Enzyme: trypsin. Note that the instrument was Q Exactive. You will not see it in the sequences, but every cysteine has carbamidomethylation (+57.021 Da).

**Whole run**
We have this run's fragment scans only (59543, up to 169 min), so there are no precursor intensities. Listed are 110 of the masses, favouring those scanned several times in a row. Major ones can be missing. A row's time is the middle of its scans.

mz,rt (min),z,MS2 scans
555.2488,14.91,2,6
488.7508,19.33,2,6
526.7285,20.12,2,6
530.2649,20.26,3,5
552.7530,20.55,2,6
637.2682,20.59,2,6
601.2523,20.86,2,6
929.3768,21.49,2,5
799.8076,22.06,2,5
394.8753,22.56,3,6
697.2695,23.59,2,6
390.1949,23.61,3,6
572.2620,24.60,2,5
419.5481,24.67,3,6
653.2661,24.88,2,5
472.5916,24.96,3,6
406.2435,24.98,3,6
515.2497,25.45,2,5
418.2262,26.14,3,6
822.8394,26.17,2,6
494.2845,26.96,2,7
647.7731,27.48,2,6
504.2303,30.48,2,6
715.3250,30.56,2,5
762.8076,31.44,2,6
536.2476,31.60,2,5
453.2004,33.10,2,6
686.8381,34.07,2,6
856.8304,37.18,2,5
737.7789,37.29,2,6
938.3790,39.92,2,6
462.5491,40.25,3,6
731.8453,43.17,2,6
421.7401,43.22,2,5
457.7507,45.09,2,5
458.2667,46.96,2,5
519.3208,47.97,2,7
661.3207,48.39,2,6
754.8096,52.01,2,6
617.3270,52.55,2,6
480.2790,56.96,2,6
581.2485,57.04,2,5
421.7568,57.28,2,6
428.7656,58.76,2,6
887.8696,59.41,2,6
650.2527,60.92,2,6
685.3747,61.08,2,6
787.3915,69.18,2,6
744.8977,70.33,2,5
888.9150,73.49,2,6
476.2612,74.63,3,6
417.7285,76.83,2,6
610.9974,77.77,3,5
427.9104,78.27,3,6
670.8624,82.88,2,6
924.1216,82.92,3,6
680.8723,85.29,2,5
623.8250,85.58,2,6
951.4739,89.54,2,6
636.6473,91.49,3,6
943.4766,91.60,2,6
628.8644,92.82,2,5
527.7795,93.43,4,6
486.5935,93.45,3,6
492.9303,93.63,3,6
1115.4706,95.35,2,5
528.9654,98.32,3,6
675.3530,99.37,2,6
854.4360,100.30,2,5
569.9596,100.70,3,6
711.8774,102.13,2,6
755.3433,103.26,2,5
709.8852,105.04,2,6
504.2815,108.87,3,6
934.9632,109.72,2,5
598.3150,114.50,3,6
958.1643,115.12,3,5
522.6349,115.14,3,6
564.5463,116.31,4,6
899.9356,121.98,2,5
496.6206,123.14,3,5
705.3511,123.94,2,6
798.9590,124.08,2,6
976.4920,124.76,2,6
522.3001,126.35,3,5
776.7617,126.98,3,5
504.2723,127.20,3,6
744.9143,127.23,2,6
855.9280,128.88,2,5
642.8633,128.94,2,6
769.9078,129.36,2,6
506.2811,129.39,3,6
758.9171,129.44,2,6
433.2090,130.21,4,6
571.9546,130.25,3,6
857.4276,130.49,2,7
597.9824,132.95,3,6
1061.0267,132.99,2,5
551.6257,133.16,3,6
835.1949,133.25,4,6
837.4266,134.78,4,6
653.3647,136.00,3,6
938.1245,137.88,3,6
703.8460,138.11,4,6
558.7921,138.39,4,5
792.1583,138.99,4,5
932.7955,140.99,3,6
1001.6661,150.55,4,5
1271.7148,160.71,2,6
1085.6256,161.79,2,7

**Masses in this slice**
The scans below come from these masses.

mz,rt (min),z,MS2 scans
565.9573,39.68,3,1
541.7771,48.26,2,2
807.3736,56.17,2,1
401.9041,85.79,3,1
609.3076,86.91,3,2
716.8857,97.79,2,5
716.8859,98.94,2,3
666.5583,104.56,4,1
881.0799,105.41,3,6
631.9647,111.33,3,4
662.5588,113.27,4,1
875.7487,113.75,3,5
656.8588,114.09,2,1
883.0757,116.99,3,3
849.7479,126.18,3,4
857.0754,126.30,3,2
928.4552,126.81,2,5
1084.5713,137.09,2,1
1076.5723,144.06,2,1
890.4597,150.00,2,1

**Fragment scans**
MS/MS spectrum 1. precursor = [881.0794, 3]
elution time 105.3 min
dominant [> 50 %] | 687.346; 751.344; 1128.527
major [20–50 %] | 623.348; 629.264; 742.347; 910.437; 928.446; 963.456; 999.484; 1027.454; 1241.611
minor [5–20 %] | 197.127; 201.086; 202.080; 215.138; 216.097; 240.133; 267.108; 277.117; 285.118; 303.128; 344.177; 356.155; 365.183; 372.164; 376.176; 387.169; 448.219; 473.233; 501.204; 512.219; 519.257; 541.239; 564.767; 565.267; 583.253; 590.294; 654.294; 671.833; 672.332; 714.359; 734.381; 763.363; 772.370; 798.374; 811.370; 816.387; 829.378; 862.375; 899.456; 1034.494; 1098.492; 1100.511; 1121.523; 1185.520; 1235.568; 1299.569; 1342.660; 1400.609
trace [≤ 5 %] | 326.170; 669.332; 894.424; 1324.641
Best match: AYHEQLSVAEITNSAFEPASMM[Oxidation]AK
Confidence: 95%
Competing matches: AYHEQLSVAEITNSAFEPASM[Oxidation]MAK, probability 5%
These differ only in where the modification sits.
Ions assigned (first sequence):
ion	m/z
y7	751.344
y7-CH4SO	687.346
b10	1128.527
y9	1027.454
b9	999.484
y9-CH4SO	963.456
b6	742.347
b8-H2O	910.437
b11	1241.611
b8	928.446
b5	629.264
b7	829.378
int. TNS-H2O	285.118
y8-CH4SO	816.387
int. AE	201.086
y10	1098.492
b3	372.164
b7-H2O	811.370
b4	501.204
y7^2+	376.176
y5	583.253
int. FE	277.117
y3	365.183
b12^2+ 13C	672.332
int. NS	202.080
y5-CH4SO	519.257
y10-CH4SO	1034.494
int. TN	216.097
int. IT	215.138
int. TNS	303.128
b12^2+	671.833
b14-H2O^2+	763.363
b14^2+	772.370
y11	1185.520
y6	654.294
b10^2+ 13C	565.267
b10^2+	564.767
y11-CH4SO	1121.523
y8-H2O	862.375
b12	1342.660
y12	1299.569
y12-CH4SO	1235.568
int. IT-H2O	197.127
y13	1400.609
int. HE	267.108
int. PASM	387.169
y7-CH4SO^2+	344.177
y6-CH4SO	590.294
y10-NH3^2+	541.239
b12-H2O	1324.641

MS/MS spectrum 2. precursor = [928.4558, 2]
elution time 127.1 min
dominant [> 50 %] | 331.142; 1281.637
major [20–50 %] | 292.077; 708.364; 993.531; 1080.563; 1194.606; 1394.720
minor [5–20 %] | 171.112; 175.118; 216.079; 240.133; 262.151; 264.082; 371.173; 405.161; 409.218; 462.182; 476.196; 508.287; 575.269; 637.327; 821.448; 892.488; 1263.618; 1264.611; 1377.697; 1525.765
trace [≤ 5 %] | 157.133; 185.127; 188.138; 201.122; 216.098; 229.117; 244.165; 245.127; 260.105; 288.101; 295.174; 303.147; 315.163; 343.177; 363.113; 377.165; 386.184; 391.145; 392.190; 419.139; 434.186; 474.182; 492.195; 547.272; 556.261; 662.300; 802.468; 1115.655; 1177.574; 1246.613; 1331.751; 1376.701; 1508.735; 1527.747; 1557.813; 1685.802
Best match: AVCMISNSTAIAEVFSR
Confidence: 99%
Ions assigned:
ion	m/z
y12	1281.637
b3	331.142
y13	1394.720
y6	708.364
y10	1080.563
y11	1194.606
int. CM	292.077
y9	993.531
b4	462.182
y3	409.218
y14	1525.765
y8	892.488
int. CM-CO	264.082
y12-NH3	1264.611
y4	508.287
int. CMI	405.161
y7	821.448
y5	637.327
y12-H2O	1263.618
b2	171.112
y2	262.151
b5	575.269
y1	175.118
y13-NH3	1377.697
a5	547.272
y15	1685.802
int. VC	260.105
y11-NH3	1177.574
a4	434.186
int. VCM	391.145
int. IS	201.122
y13-H2O	1376.701
y14-NH3	1508.735
a3	303.147
b6	662.300
y3-NH3	392.190
int. CMIS	492.195
int. EV	229.117
int. AI	185.127
int. AI-CO	157.133
int. ISN	315.163

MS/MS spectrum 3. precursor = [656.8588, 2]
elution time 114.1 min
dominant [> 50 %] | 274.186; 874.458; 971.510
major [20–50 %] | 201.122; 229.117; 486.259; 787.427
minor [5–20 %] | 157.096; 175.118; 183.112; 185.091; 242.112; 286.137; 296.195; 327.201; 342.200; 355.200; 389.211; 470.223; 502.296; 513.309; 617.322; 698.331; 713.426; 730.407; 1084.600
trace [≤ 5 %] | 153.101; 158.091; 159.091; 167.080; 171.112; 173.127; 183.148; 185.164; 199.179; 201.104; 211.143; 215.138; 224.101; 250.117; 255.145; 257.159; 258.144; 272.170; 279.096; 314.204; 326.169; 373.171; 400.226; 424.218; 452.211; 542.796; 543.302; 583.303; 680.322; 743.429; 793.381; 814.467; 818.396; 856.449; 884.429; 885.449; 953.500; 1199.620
Best match: LDLPSGIDIDVR
Confidence: 99%
Ions assigned:
ion	m/z
y2	274.186
y9	971.510
y8	874.458
b2	229.117
y7	787.427
a2	201.122
y9^2+	486.259
y5	617.322
y4	502.296
y1	175.118
int. PS	185.091
int. PS-CO	157.096
int. PSGID	470.223
int. PSG	242.112
y6	730.407
int. GID	286.137
y10	1084.600
y3	389.211
b3	342.200
y11	1199.620
y9-H2O	953.500
int. PSG-H2O	224.101
int. LP	211.143
y2-NH3	257.159
b6	583.303
int. LP-CO	183.148
int. DLP	326.169
y10^2+ 13C	543.302
y10^2+	542.796
int. SGI	258.144
y1-NH3	158.091
int. SGID	373.171
int. GI	171.112
y8-H2O	856.449
a3	314.204
int. PS-H2O	167.080

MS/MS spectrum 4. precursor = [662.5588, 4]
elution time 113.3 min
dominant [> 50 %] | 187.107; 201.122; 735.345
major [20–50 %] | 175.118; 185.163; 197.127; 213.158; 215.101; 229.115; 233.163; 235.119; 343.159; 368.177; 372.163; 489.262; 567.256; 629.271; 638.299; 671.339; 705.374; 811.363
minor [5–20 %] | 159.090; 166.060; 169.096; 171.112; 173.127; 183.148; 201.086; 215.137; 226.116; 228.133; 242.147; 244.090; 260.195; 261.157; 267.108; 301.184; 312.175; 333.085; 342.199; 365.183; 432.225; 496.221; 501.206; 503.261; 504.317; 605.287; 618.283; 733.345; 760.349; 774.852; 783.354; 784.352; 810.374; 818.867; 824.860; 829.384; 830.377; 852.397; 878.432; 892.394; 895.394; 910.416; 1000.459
Best match: AYHEQLSVAEITNSAFEPASMMAK plus a sodium ion in place of a proton (+21.982 Da), site not determined
Confidence: 40%
Ions assigned:
ion	m/z
y7	735.345
y2-NH3	201.122
y7^2+	368.177
b3	372.163
b7-H2O	811.363
y5	567.256
y6	638.299
b14-NH3^2+	774.852
b4	501.206
b14^2+	783.354
y15^2+	824.860
b15^2+	818.867
b7	829.384

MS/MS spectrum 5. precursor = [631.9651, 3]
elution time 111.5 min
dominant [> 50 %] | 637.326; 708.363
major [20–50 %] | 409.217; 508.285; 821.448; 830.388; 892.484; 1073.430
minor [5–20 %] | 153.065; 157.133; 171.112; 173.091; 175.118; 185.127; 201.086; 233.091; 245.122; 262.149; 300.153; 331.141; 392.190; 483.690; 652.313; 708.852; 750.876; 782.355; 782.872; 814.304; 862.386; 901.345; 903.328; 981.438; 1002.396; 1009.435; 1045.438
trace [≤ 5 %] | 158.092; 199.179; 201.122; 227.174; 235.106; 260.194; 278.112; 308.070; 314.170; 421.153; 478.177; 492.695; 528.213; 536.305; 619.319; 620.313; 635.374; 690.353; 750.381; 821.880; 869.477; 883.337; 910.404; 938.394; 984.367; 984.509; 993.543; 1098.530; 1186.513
Best match: unknown

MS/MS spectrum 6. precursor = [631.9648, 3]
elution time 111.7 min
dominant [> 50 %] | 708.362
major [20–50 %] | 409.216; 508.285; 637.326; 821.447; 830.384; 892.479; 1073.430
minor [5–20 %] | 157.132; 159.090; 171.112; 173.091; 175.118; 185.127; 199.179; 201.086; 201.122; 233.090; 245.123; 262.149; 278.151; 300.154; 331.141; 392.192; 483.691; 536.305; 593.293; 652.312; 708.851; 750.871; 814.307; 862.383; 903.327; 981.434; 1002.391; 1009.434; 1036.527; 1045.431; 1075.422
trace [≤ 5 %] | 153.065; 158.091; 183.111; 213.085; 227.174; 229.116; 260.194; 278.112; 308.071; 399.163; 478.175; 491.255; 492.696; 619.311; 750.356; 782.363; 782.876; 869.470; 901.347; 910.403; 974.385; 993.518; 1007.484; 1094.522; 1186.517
Best match: unidentified

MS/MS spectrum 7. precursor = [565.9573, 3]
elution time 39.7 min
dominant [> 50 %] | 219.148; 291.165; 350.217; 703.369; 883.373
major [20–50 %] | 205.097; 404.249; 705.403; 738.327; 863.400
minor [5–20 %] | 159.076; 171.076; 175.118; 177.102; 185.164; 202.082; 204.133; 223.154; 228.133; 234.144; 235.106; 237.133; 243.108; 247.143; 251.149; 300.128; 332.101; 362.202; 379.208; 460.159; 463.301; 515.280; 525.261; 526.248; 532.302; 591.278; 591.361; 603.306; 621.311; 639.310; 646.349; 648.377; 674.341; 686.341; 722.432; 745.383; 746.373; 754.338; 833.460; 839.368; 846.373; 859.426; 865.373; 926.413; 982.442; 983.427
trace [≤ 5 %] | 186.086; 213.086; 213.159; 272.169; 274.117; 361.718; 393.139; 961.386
Best match: IVHIQGGQCGNQIGSK
Confidence: 99%
Ions assigned:
ion	m/z
y3	291.165
b3	350.217
y7	703.369
y8	863.400
y4	404.249
b7	705.403
b4	463.301
b8	833.460
b5	591.361
int. NQ	243.108
y2	234.144
y6	646.349
y5	532.302
y7-NH3	686.341
y5-NH3	515.280
int. HI-CO	223.154
a2	185.164
int. VH	237.133
int. GNQ	300.128
y8-NH3	846.373
b6	648.377
int. HI	251.149
int. QCGN	460.159
int. CGN	332.101
int. HIQ	379.208
b2	213.159
int. QG	186.086

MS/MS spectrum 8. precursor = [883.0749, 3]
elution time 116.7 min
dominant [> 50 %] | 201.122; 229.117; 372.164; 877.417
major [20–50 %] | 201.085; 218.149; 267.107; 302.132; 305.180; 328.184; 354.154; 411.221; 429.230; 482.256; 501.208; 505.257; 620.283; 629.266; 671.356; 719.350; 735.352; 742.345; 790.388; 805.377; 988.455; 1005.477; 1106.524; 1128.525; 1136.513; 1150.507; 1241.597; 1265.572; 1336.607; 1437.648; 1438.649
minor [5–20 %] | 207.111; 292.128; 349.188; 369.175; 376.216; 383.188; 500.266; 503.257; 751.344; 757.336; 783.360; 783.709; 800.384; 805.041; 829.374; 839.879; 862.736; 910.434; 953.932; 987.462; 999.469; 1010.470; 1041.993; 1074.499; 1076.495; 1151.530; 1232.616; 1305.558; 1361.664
Relative to scan 1, this peptide measures about 5.99 Da heavier. Recurring here: that scan's b3, b4, b5, b6, b7, b10 and b11. Moved by the same mass: that scan's y12 to 1305.558.
Best match: AYHEQLSVAEITNSAFEPASMMAK + a sodium ion in place of a proton (+21.982 Da) (site open)
Confidence: 90%
Ions assigned:
ion	m/z
b3	372.164
y2-NH3	201.122
y7	735.352
y22^3+ 13C	805.377
b10	1128.525
b6	742.345
b3-H2O	354.154
y6-H2O	620.283
b18^2+	1005.477
y2	218.149
b4	501.208
b5	629.266
b11	1241.597
a2	207.111
b8-H2O	910.434
y3	349.188
y22^3+	805.041
b7	829.374
y12	1305.558
y14-H2O^2+	751.344

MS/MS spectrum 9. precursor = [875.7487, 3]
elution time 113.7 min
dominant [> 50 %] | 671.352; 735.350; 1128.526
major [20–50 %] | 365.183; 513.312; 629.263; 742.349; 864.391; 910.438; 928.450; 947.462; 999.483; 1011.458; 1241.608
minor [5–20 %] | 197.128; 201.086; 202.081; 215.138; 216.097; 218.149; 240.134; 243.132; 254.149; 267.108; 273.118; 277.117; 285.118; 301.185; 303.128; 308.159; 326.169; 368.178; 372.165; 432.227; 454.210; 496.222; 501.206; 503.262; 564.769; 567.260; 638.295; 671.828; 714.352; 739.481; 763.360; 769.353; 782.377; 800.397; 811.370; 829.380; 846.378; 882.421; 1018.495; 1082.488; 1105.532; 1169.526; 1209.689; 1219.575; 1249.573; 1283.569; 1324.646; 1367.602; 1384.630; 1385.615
Relative to scan 1, this peptide measures about 15.99 Da lighter. Shared peaks include scan 1's b6, b7, b8, b9, b10, b10^2+, b11 and b12^2+. Shifted by that mass, divided by the ion's charge: that scan's y5 to 567.260, y6 to 638.295, y7 to 735.350, y7^2+ to 368.178, y9 to 1011.458.
Best match: AYHEQLSVAEITNSAFEPASMMAK
Confidence: 99%
Ions assigned:
ion	m/z
y7	735.350
b10	1128.526
y9	1011.458
b9	999.483
b6	742.349
b8-H2O	910.438
y8	864.391
b5	629.263
b11	1241.608
b8	928.450
b3	372.165
int. AE	201.086
y5	567.260
y10	1082.488
b7	829.380
b7-H2O	811.370
b4	501.206
int. TNS-H2O	285.118
y11	1169.526
y12	1283.569
int. TNS	303.128
int. TN	216.097
int. FE	277.117
int. NS	202.081
int. IT	215.138
int. IT-H2O	197.128
b12^2+	671.828
b10^2+	564.769
y8-H2O	846.378
y6	638.295
b14-H2O^2+	763.360
int. NSA	273.118
int. HE	267.108
int. EI	243.132
b12-H2O	1324.646
y2	218.149
a6	714.352
y13-NH3	1367.602
y7^2+	368.178

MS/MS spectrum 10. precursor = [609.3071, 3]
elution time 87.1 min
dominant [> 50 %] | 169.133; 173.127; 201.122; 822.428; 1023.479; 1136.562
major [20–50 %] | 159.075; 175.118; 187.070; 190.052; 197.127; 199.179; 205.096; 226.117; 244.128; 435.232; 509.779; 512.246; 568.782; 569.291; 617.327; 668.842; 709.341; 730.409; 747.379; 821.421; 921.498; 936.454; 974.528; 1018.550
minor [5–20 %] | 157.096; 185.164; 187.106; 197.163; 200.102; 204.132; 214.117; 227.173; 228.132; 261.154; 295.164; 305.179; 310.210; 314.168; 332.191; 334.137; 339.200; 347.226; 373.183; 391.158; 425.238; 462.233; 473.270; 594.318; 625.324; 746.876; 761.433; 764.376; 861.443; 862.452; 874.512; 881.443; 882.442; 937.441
Best match: no confident match

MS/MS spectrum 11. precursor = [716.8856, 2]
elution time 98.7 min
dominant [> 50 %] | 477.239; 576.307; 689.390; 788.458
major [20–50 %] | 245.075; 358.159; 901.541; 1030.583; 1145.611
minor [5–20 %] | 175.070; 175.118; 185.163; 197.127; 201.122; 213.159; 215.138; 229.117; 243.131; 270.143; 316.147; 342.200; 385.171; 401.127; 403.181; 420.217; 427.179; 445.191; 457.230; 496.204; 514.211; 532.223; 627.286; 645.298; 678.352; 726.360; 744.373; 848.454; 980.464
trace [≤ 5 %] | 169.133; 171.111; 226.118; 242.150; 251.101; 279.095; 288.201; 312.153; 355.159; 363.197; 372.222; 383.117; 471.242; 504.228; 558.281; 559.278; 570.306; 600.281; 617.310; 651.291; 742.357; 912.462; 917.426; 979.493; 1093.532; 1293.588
Best match: SQVNDVVLVGGSTR isolated at M+2
Confidence: 95%
Ions assigned:
ion	m/z
y8	788.458
y5	477.239
y7	689.390
y6	576.307
y1	175.118
y4	420.217
int. VL-CO	185.163
int. VL	213.159
y6-NH3	559.278
y3	363.197

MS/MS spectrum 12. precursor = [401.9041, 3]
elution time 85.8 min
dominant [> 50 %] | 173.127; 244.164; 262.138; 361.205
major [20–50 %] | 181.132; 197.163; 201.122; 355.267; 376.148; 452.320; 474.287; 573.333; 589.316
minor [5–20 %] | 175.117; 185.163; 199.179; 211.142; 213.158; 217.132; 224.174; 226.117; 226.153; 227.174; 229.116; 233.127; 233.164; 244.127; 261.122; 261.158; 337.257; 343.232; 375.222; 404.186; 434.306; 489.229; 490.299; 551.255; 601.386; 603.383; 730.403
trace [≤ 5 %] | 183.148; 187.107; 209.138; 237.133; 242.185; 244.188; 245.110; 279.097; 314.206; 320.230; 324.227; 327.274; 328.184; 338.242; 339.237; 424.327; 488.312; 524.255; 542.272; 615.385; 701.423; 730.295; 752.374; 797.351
Best match: KLLPYDIVDK
Confidence: 99%
Ions assigned:
ion	m/z
y2	262.138
y3	361.205
b3	355.267
b4	452.320
y5	589.316
int. PYD	376.148
y4	474.287
b3-H2O	337.257
b6	730.403
b4-H2O	434.306
y2-H2O	244.127
int. LPYD	489.229
b2-H2O	224.174
a3	327.274
b2	242.185
b5	615.385
y6	752.374
int. DIV	328.184
b3-NH3	338.242
a4	424.327
y2-NH3	245.110
int. LLP	324.227

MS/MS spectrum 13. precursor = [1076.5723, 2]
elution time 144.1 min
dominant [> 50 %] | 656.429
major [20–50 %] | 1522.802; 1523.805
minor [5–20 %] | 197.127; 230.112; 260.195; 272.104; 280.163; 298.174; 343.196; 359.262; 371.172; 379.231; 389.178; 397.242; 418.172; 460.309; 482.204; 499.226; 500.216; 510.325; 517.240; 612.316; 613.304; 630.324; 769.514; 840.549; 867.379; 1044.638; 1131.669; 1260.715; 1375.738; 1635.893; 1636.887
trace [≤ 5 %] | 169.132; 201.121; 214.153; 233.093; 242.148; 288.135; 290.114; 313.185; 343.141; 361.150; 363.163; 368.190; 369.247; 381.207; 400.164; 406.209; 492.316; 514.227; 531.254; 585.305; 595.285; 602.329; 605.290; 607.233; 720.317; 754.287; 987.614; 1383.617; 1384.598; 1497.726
Best match: no confident match

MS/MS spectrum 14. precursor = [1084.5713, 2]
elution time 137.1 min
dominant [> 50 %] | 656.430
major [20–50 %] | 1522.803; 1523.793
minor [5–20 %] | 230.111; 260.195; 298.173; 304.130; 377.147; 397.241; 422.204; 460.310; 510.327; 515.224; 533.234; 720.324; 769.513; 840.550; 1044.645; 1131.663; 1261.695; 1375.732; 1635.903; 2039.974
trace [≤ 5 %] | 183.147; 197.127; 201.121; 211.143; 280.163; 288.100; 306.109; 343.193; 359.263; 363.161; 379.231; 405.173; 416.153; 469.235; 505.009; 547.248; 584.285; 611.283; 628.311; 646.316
Best match: none found

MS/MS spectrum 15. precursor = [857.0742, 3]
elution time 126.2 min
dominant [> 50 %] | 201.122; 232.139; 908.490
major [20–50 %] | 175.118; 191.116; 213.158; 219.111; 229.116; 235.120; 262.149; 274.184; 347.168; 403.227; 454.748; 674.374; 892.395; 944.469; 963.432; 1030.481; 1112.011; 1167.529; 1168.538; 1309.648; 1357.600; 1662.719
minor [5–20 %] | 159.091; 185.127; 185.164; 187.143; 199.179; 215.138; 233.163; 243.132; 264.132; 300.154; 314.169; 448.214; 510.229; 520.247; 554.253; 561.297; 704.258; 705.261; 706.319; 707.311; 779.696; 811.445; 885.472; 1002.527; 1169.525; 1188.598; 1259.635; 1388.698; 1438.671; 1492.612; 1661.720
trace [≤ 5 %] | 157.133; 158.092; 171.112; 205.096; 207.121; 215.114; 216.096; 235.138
Best match: FAQYGDAGLLCGTDGLPHLITDGR with a sodium ion in place of a proton (+21.982 Da) (unlocalised)
Confidence: 90%
Ions assigned:
ion	m/z
y2	232.139
y8	908.490
y6	674.374
y8^2+	454.748
y1	175.118
b3	347.168
b21^2+	1112.011
y22-NH3^2+	1167.529
b16 13C	1662.719
y18^2+	944.469
a2	191.116
b2	219.111
y20^2+	1030.481
y5	561.297
int. IT	215.138
b16	1661.720
b22^2+	1169.525
y7	811.445
b4	510.229
y4	448.214
int. IT-CO	187.143
y1-NH3	158.092
y2-NH3	215.114
int. GL	171.112
y4-NH3^2+	216.096

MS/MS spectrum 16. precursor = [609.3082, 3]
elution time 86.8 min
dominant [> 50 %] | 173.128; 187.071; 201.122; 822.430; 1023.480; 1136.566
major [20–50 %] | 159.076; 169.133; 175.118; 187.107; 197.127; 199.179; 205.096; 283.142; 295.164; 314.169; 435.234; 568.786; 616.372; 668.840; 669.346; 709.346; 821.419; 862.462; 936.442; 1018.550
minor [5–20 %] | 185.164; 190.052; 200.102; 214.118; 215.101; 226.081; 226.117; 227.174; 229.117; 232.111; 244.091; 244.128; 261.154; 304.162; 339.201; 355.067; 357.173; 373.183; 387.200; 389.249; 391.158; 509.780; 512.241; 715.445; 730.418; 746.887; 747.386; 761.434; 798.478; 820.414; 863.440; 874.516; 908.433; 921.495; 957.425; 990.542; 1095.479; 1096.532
Best match: not identified

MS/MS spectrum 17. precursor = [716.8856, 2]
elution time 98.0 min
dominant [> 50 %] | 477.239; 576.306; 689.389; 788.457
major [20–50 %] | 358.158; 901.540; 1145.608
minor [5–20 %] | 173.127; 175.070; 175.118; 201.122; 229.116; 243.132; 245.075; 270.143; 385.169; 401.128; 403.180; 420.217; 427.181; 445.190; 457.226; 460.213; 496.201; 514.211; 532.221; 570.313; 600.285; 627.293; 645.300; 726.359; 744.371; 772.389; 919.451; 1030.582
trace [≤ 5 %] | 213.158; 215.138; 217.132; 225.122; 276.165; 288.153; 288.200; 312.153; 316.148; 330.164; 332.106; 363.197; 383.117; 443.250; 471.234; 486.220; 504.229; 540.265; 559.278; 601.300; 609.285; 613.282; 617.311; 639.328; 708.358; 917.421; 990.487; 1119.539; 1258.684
Best match: SQVNDVVLVGGSTR isolated at M+2
Confidence: 80%
Competing matches: SQ[Deamidated]VNDVVLVGGSTR isolated at M+1, probability 15%
Either deamidation, or the instrument picked a heavier isotope.
Ions assigned (first sequence):
ion	m/z
y8	788.457
y5	477.239
y7	689.389
y6	576.306
y4	420.217
y1	175.118
y5-NH3	460.213
int. VL	213.158
y3	363.197
y2	276.165
y6-NH3	559.278

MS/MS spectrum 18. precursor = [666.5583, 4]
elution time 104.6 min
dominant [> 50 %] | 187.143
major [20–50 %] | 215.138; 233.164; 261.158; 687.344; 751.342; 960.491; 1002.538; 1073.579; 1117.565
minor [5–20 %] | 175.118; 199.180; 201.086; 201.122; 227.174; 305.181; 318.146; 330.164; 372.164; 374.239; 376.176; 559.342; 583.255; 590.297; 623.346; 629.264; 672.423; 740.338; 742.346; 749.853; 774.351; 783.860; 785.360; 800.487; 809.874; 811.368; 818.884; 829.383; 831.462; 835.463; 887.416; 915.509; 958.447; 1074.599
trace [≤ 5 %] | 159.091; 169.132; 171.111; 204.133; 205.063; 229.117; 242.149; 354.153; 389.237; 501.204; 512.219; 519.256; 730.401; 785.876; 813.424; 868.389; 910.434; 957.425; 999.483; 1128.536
Best match: AYHEQLSVAEITNSAFEPASMM[Oxidation]AK + a sodium ion in place of a proton (+21.982 Da) (site open)
Confidence: 25%
Competing matches: AYHEQLSVAEITNSAFEPASM[Oxidation]MAK plus a sodium ion in place of a proton (+21.982 Da), site not determined, probability 15%
These differ only in where the modification sits.
Ions assigned (first sequence):
ion	m/z
y7	751.342
y7-CH4SO	687.344
y7^2+	376.176
b7	829.383
b6	742.346
b3	372.164
b7-H2O	811.368
b5	629.264
y5	583.255
y2-NH3	201.122
b15-H2O^2+	809.874
b14-H2O^2+	774.351
b15^2+	818.884
y6-CH4SO	590.297
y5-CH4SO	519.256
b4	501.204
b8-H2O	910.434
b9	999.483
y16^2+	868.389
b3-H2O	354.153

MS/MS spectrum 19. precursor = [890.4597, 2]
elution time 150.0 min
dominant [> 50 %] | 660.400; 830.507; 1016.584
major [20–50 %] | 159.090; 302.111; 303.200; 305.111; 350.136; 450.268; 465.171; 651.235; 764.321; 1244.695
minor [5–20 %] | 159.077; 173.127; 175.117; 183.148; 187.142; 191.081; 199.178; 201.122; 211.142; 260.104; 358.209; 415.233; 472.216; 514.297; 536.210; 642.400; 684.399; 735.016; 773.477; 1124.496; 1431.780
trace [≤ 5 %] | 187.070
Best match: N[Deamidated]AYWDLWGLPLFGVK
Confidence: 98%
Ions assigned:
ion	m/z
y6	660.400
y8	830.507
y9	1016.584
immonium W	159.090
y4	450.268
y11	1244.695
int. YWD	465.171
b3	350.136
b6	764.321
y3	303.200
b5	651.235
int. WD	302.111
int. PLFG	415.233
int. LP	211.142
b4	536.210
int. LP-CO	183.148
int. DLWG	472.216
int. PLF	358.209
int. PLFGV	514.297
a2	159.077
b2	187.070

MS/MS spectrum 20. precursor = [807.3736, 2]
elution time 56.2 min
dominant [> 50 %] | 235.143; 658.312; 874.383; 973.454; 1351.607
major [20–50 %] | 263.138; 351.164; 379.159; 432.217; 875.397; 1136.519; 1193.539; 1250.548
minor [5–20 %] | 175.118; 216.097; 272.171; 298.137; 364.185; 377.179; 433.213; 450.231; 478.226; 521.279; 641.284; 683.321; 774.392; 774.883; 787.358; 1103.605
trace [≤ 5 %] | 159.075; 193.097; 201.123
Best match: no peptide assigned

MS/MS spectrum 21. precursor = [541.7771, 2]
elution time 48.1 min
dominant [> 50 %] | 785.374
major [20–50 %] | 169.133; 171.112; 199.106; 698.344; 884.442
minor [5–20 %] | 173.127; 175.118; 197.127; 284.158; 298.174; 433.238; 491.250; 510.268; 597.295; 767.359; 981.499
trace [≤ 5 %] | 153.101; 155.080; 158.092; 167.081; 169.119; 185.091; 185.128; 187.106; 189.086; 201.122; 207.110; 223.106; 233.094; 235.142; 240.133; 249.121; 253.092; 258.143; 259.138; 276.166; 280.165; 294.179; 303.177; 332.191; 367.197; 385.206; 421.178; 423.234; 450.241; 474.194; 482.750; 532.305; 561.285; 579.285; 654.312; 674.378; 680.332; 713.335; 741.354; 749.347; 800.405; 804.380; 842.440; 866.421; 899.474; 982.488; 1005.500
Best match: TPVSTSSFTR
Confidence: 99%
Ions assigned:
ion	m/z
y7	785.374
y8	884.442
int. PV-CO	169.133
b2	199.106
a2	171.112
y6	698.344
int. PV	197.127
y5	597.295
b3	298.174
y1	175.118
y9^2+	491.250
y4	510.268
y9	981.499
y7-H2O	767.359
int. PVS	284.158
b3-H2O	280.165
b4	385.206
y1-NH3	158.092
y2-NH3	259.138
int. VS	187.106
y3	423.234
b4-H2O	367.197
int. ST	189.086
y5-H2O	579.285
int. FT	249.121
y2	276.166
y6-H2O	680.332

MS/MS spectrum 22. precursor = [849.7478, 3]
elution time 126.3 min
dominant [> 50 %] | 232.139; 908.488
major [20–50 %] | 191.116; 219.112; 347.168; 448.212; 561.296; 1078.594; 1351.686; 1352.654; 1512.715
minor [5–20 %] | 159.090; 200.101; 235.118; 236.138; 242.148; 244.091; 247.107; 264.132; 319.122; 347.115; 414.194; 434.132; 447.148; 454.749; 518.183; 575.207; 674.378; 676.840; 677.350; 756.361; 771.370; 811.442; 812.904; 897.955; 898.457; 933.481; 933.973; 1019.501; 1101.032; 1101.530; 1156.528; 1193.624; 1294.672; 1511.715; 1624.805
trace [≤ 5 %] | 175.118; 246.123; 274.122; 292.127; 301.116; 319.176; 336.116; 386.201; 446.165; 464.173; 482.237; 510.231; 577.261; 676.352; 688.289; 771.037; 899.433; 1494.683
Against scan 15, the neutral mass is about 21.98 Da lighter. Recurring here: that scan's y1, y2, y4, y5, y6, y7, y8 and y8^2+. Moved by the same mass, divided by the ion's charge: that scan's b21^2+ to 1101.032, y18^2+ to 933.481, y20^2+ to 1019.501.
Best match: FAQYGDAGLLCGTDGLPHLITDGR
Confidence: 99%
Ions assigned:
ion	m/z
y8	908.488
y2	232.139
b3	347.168
y4	448.212
b2	219.112
y5	561.296
a2	191.116
y10	1078.594
y13	1351.686
y14 13C	1512.715
y6	674.378
y14	1511.715
int. PH	235.118
b21^2+ 13C	1101.530
int. AQ	200.101
y14^2+	756.361
y15^2+	812.904
y20^2+	1019.501
int. QY-CO	264.132
y11	1193.624
y17^2+ 13C	898.457
y15	1624.805
y7	811.442
b21^2+	1101.032
y17^2+	897.955
y8^2+	454.749
y18^2+	933.481
int. CGTD	434.132
int. AGL	242.148
y12	1294.672
int. GDA	244.091
int. QYGD	464.173
a3	319.176
int. YGD	336.116
int. QY	292.127
y1	175.118
b4	510.231
a4	482.237
y14-NH3	1494.683
int. LC	274.122
y13^2+	676.352

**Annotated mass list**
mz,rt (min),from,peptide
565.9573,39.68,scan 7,IVHIQGGQCGNQIGSK
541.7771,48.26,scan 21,TPVSTSSFTR
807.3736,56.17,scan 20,no label
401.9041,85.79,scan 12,KLLPYDIVDK
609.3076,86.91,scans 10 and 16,no label
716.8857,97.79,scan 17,SQVNDVVLVGGSTR isolated at M+2 (uncertain)
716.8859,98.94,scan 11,SQVNDVVLVGGSTR isolated at M+2
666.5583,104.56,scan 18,"AYHEQLSVAEITNSAFEPASMM[Oxidation]AK and a sodium ion in place of a proton (+21.982 Da), position not fixed by the fragments (only a guess)"
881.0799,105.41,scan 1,AYHEQLSVAEITNSAFEPASMM[Oxidation]AK (site uncertain)
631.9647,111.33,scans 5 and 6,no label
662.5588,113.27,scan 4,AYHEQLSVAEITNSAFEPASMMAK with a sodium ion in place of a proton (+21.982 Da) (unlocalised) (only a guess)
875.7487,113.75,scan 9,AYHEQLSVAEITNSAFEPASMMAK
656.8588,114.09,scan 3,LDLPSGIDIDVR
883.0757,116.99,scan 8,AYHEQLSVAEITNSAFEPASMMAK + a sodium ion in place of a proton (+21.982 Da) (site open)
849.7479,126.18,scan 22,FAQYGDAGLLCGTDGLPHLITDGR
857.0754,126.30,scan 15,FAQYGDAGLLCGTDGLPHLITDGR with a sodium ion in place of a proton (+21.982 Da) (unlocalised)
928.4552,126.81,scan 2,AVCMISNSTAIAEVFSR
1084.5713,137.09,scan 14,no label
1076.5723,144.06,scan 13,no label
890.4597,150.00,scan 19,N[Deamidated]AYWDLWGLPLFGVK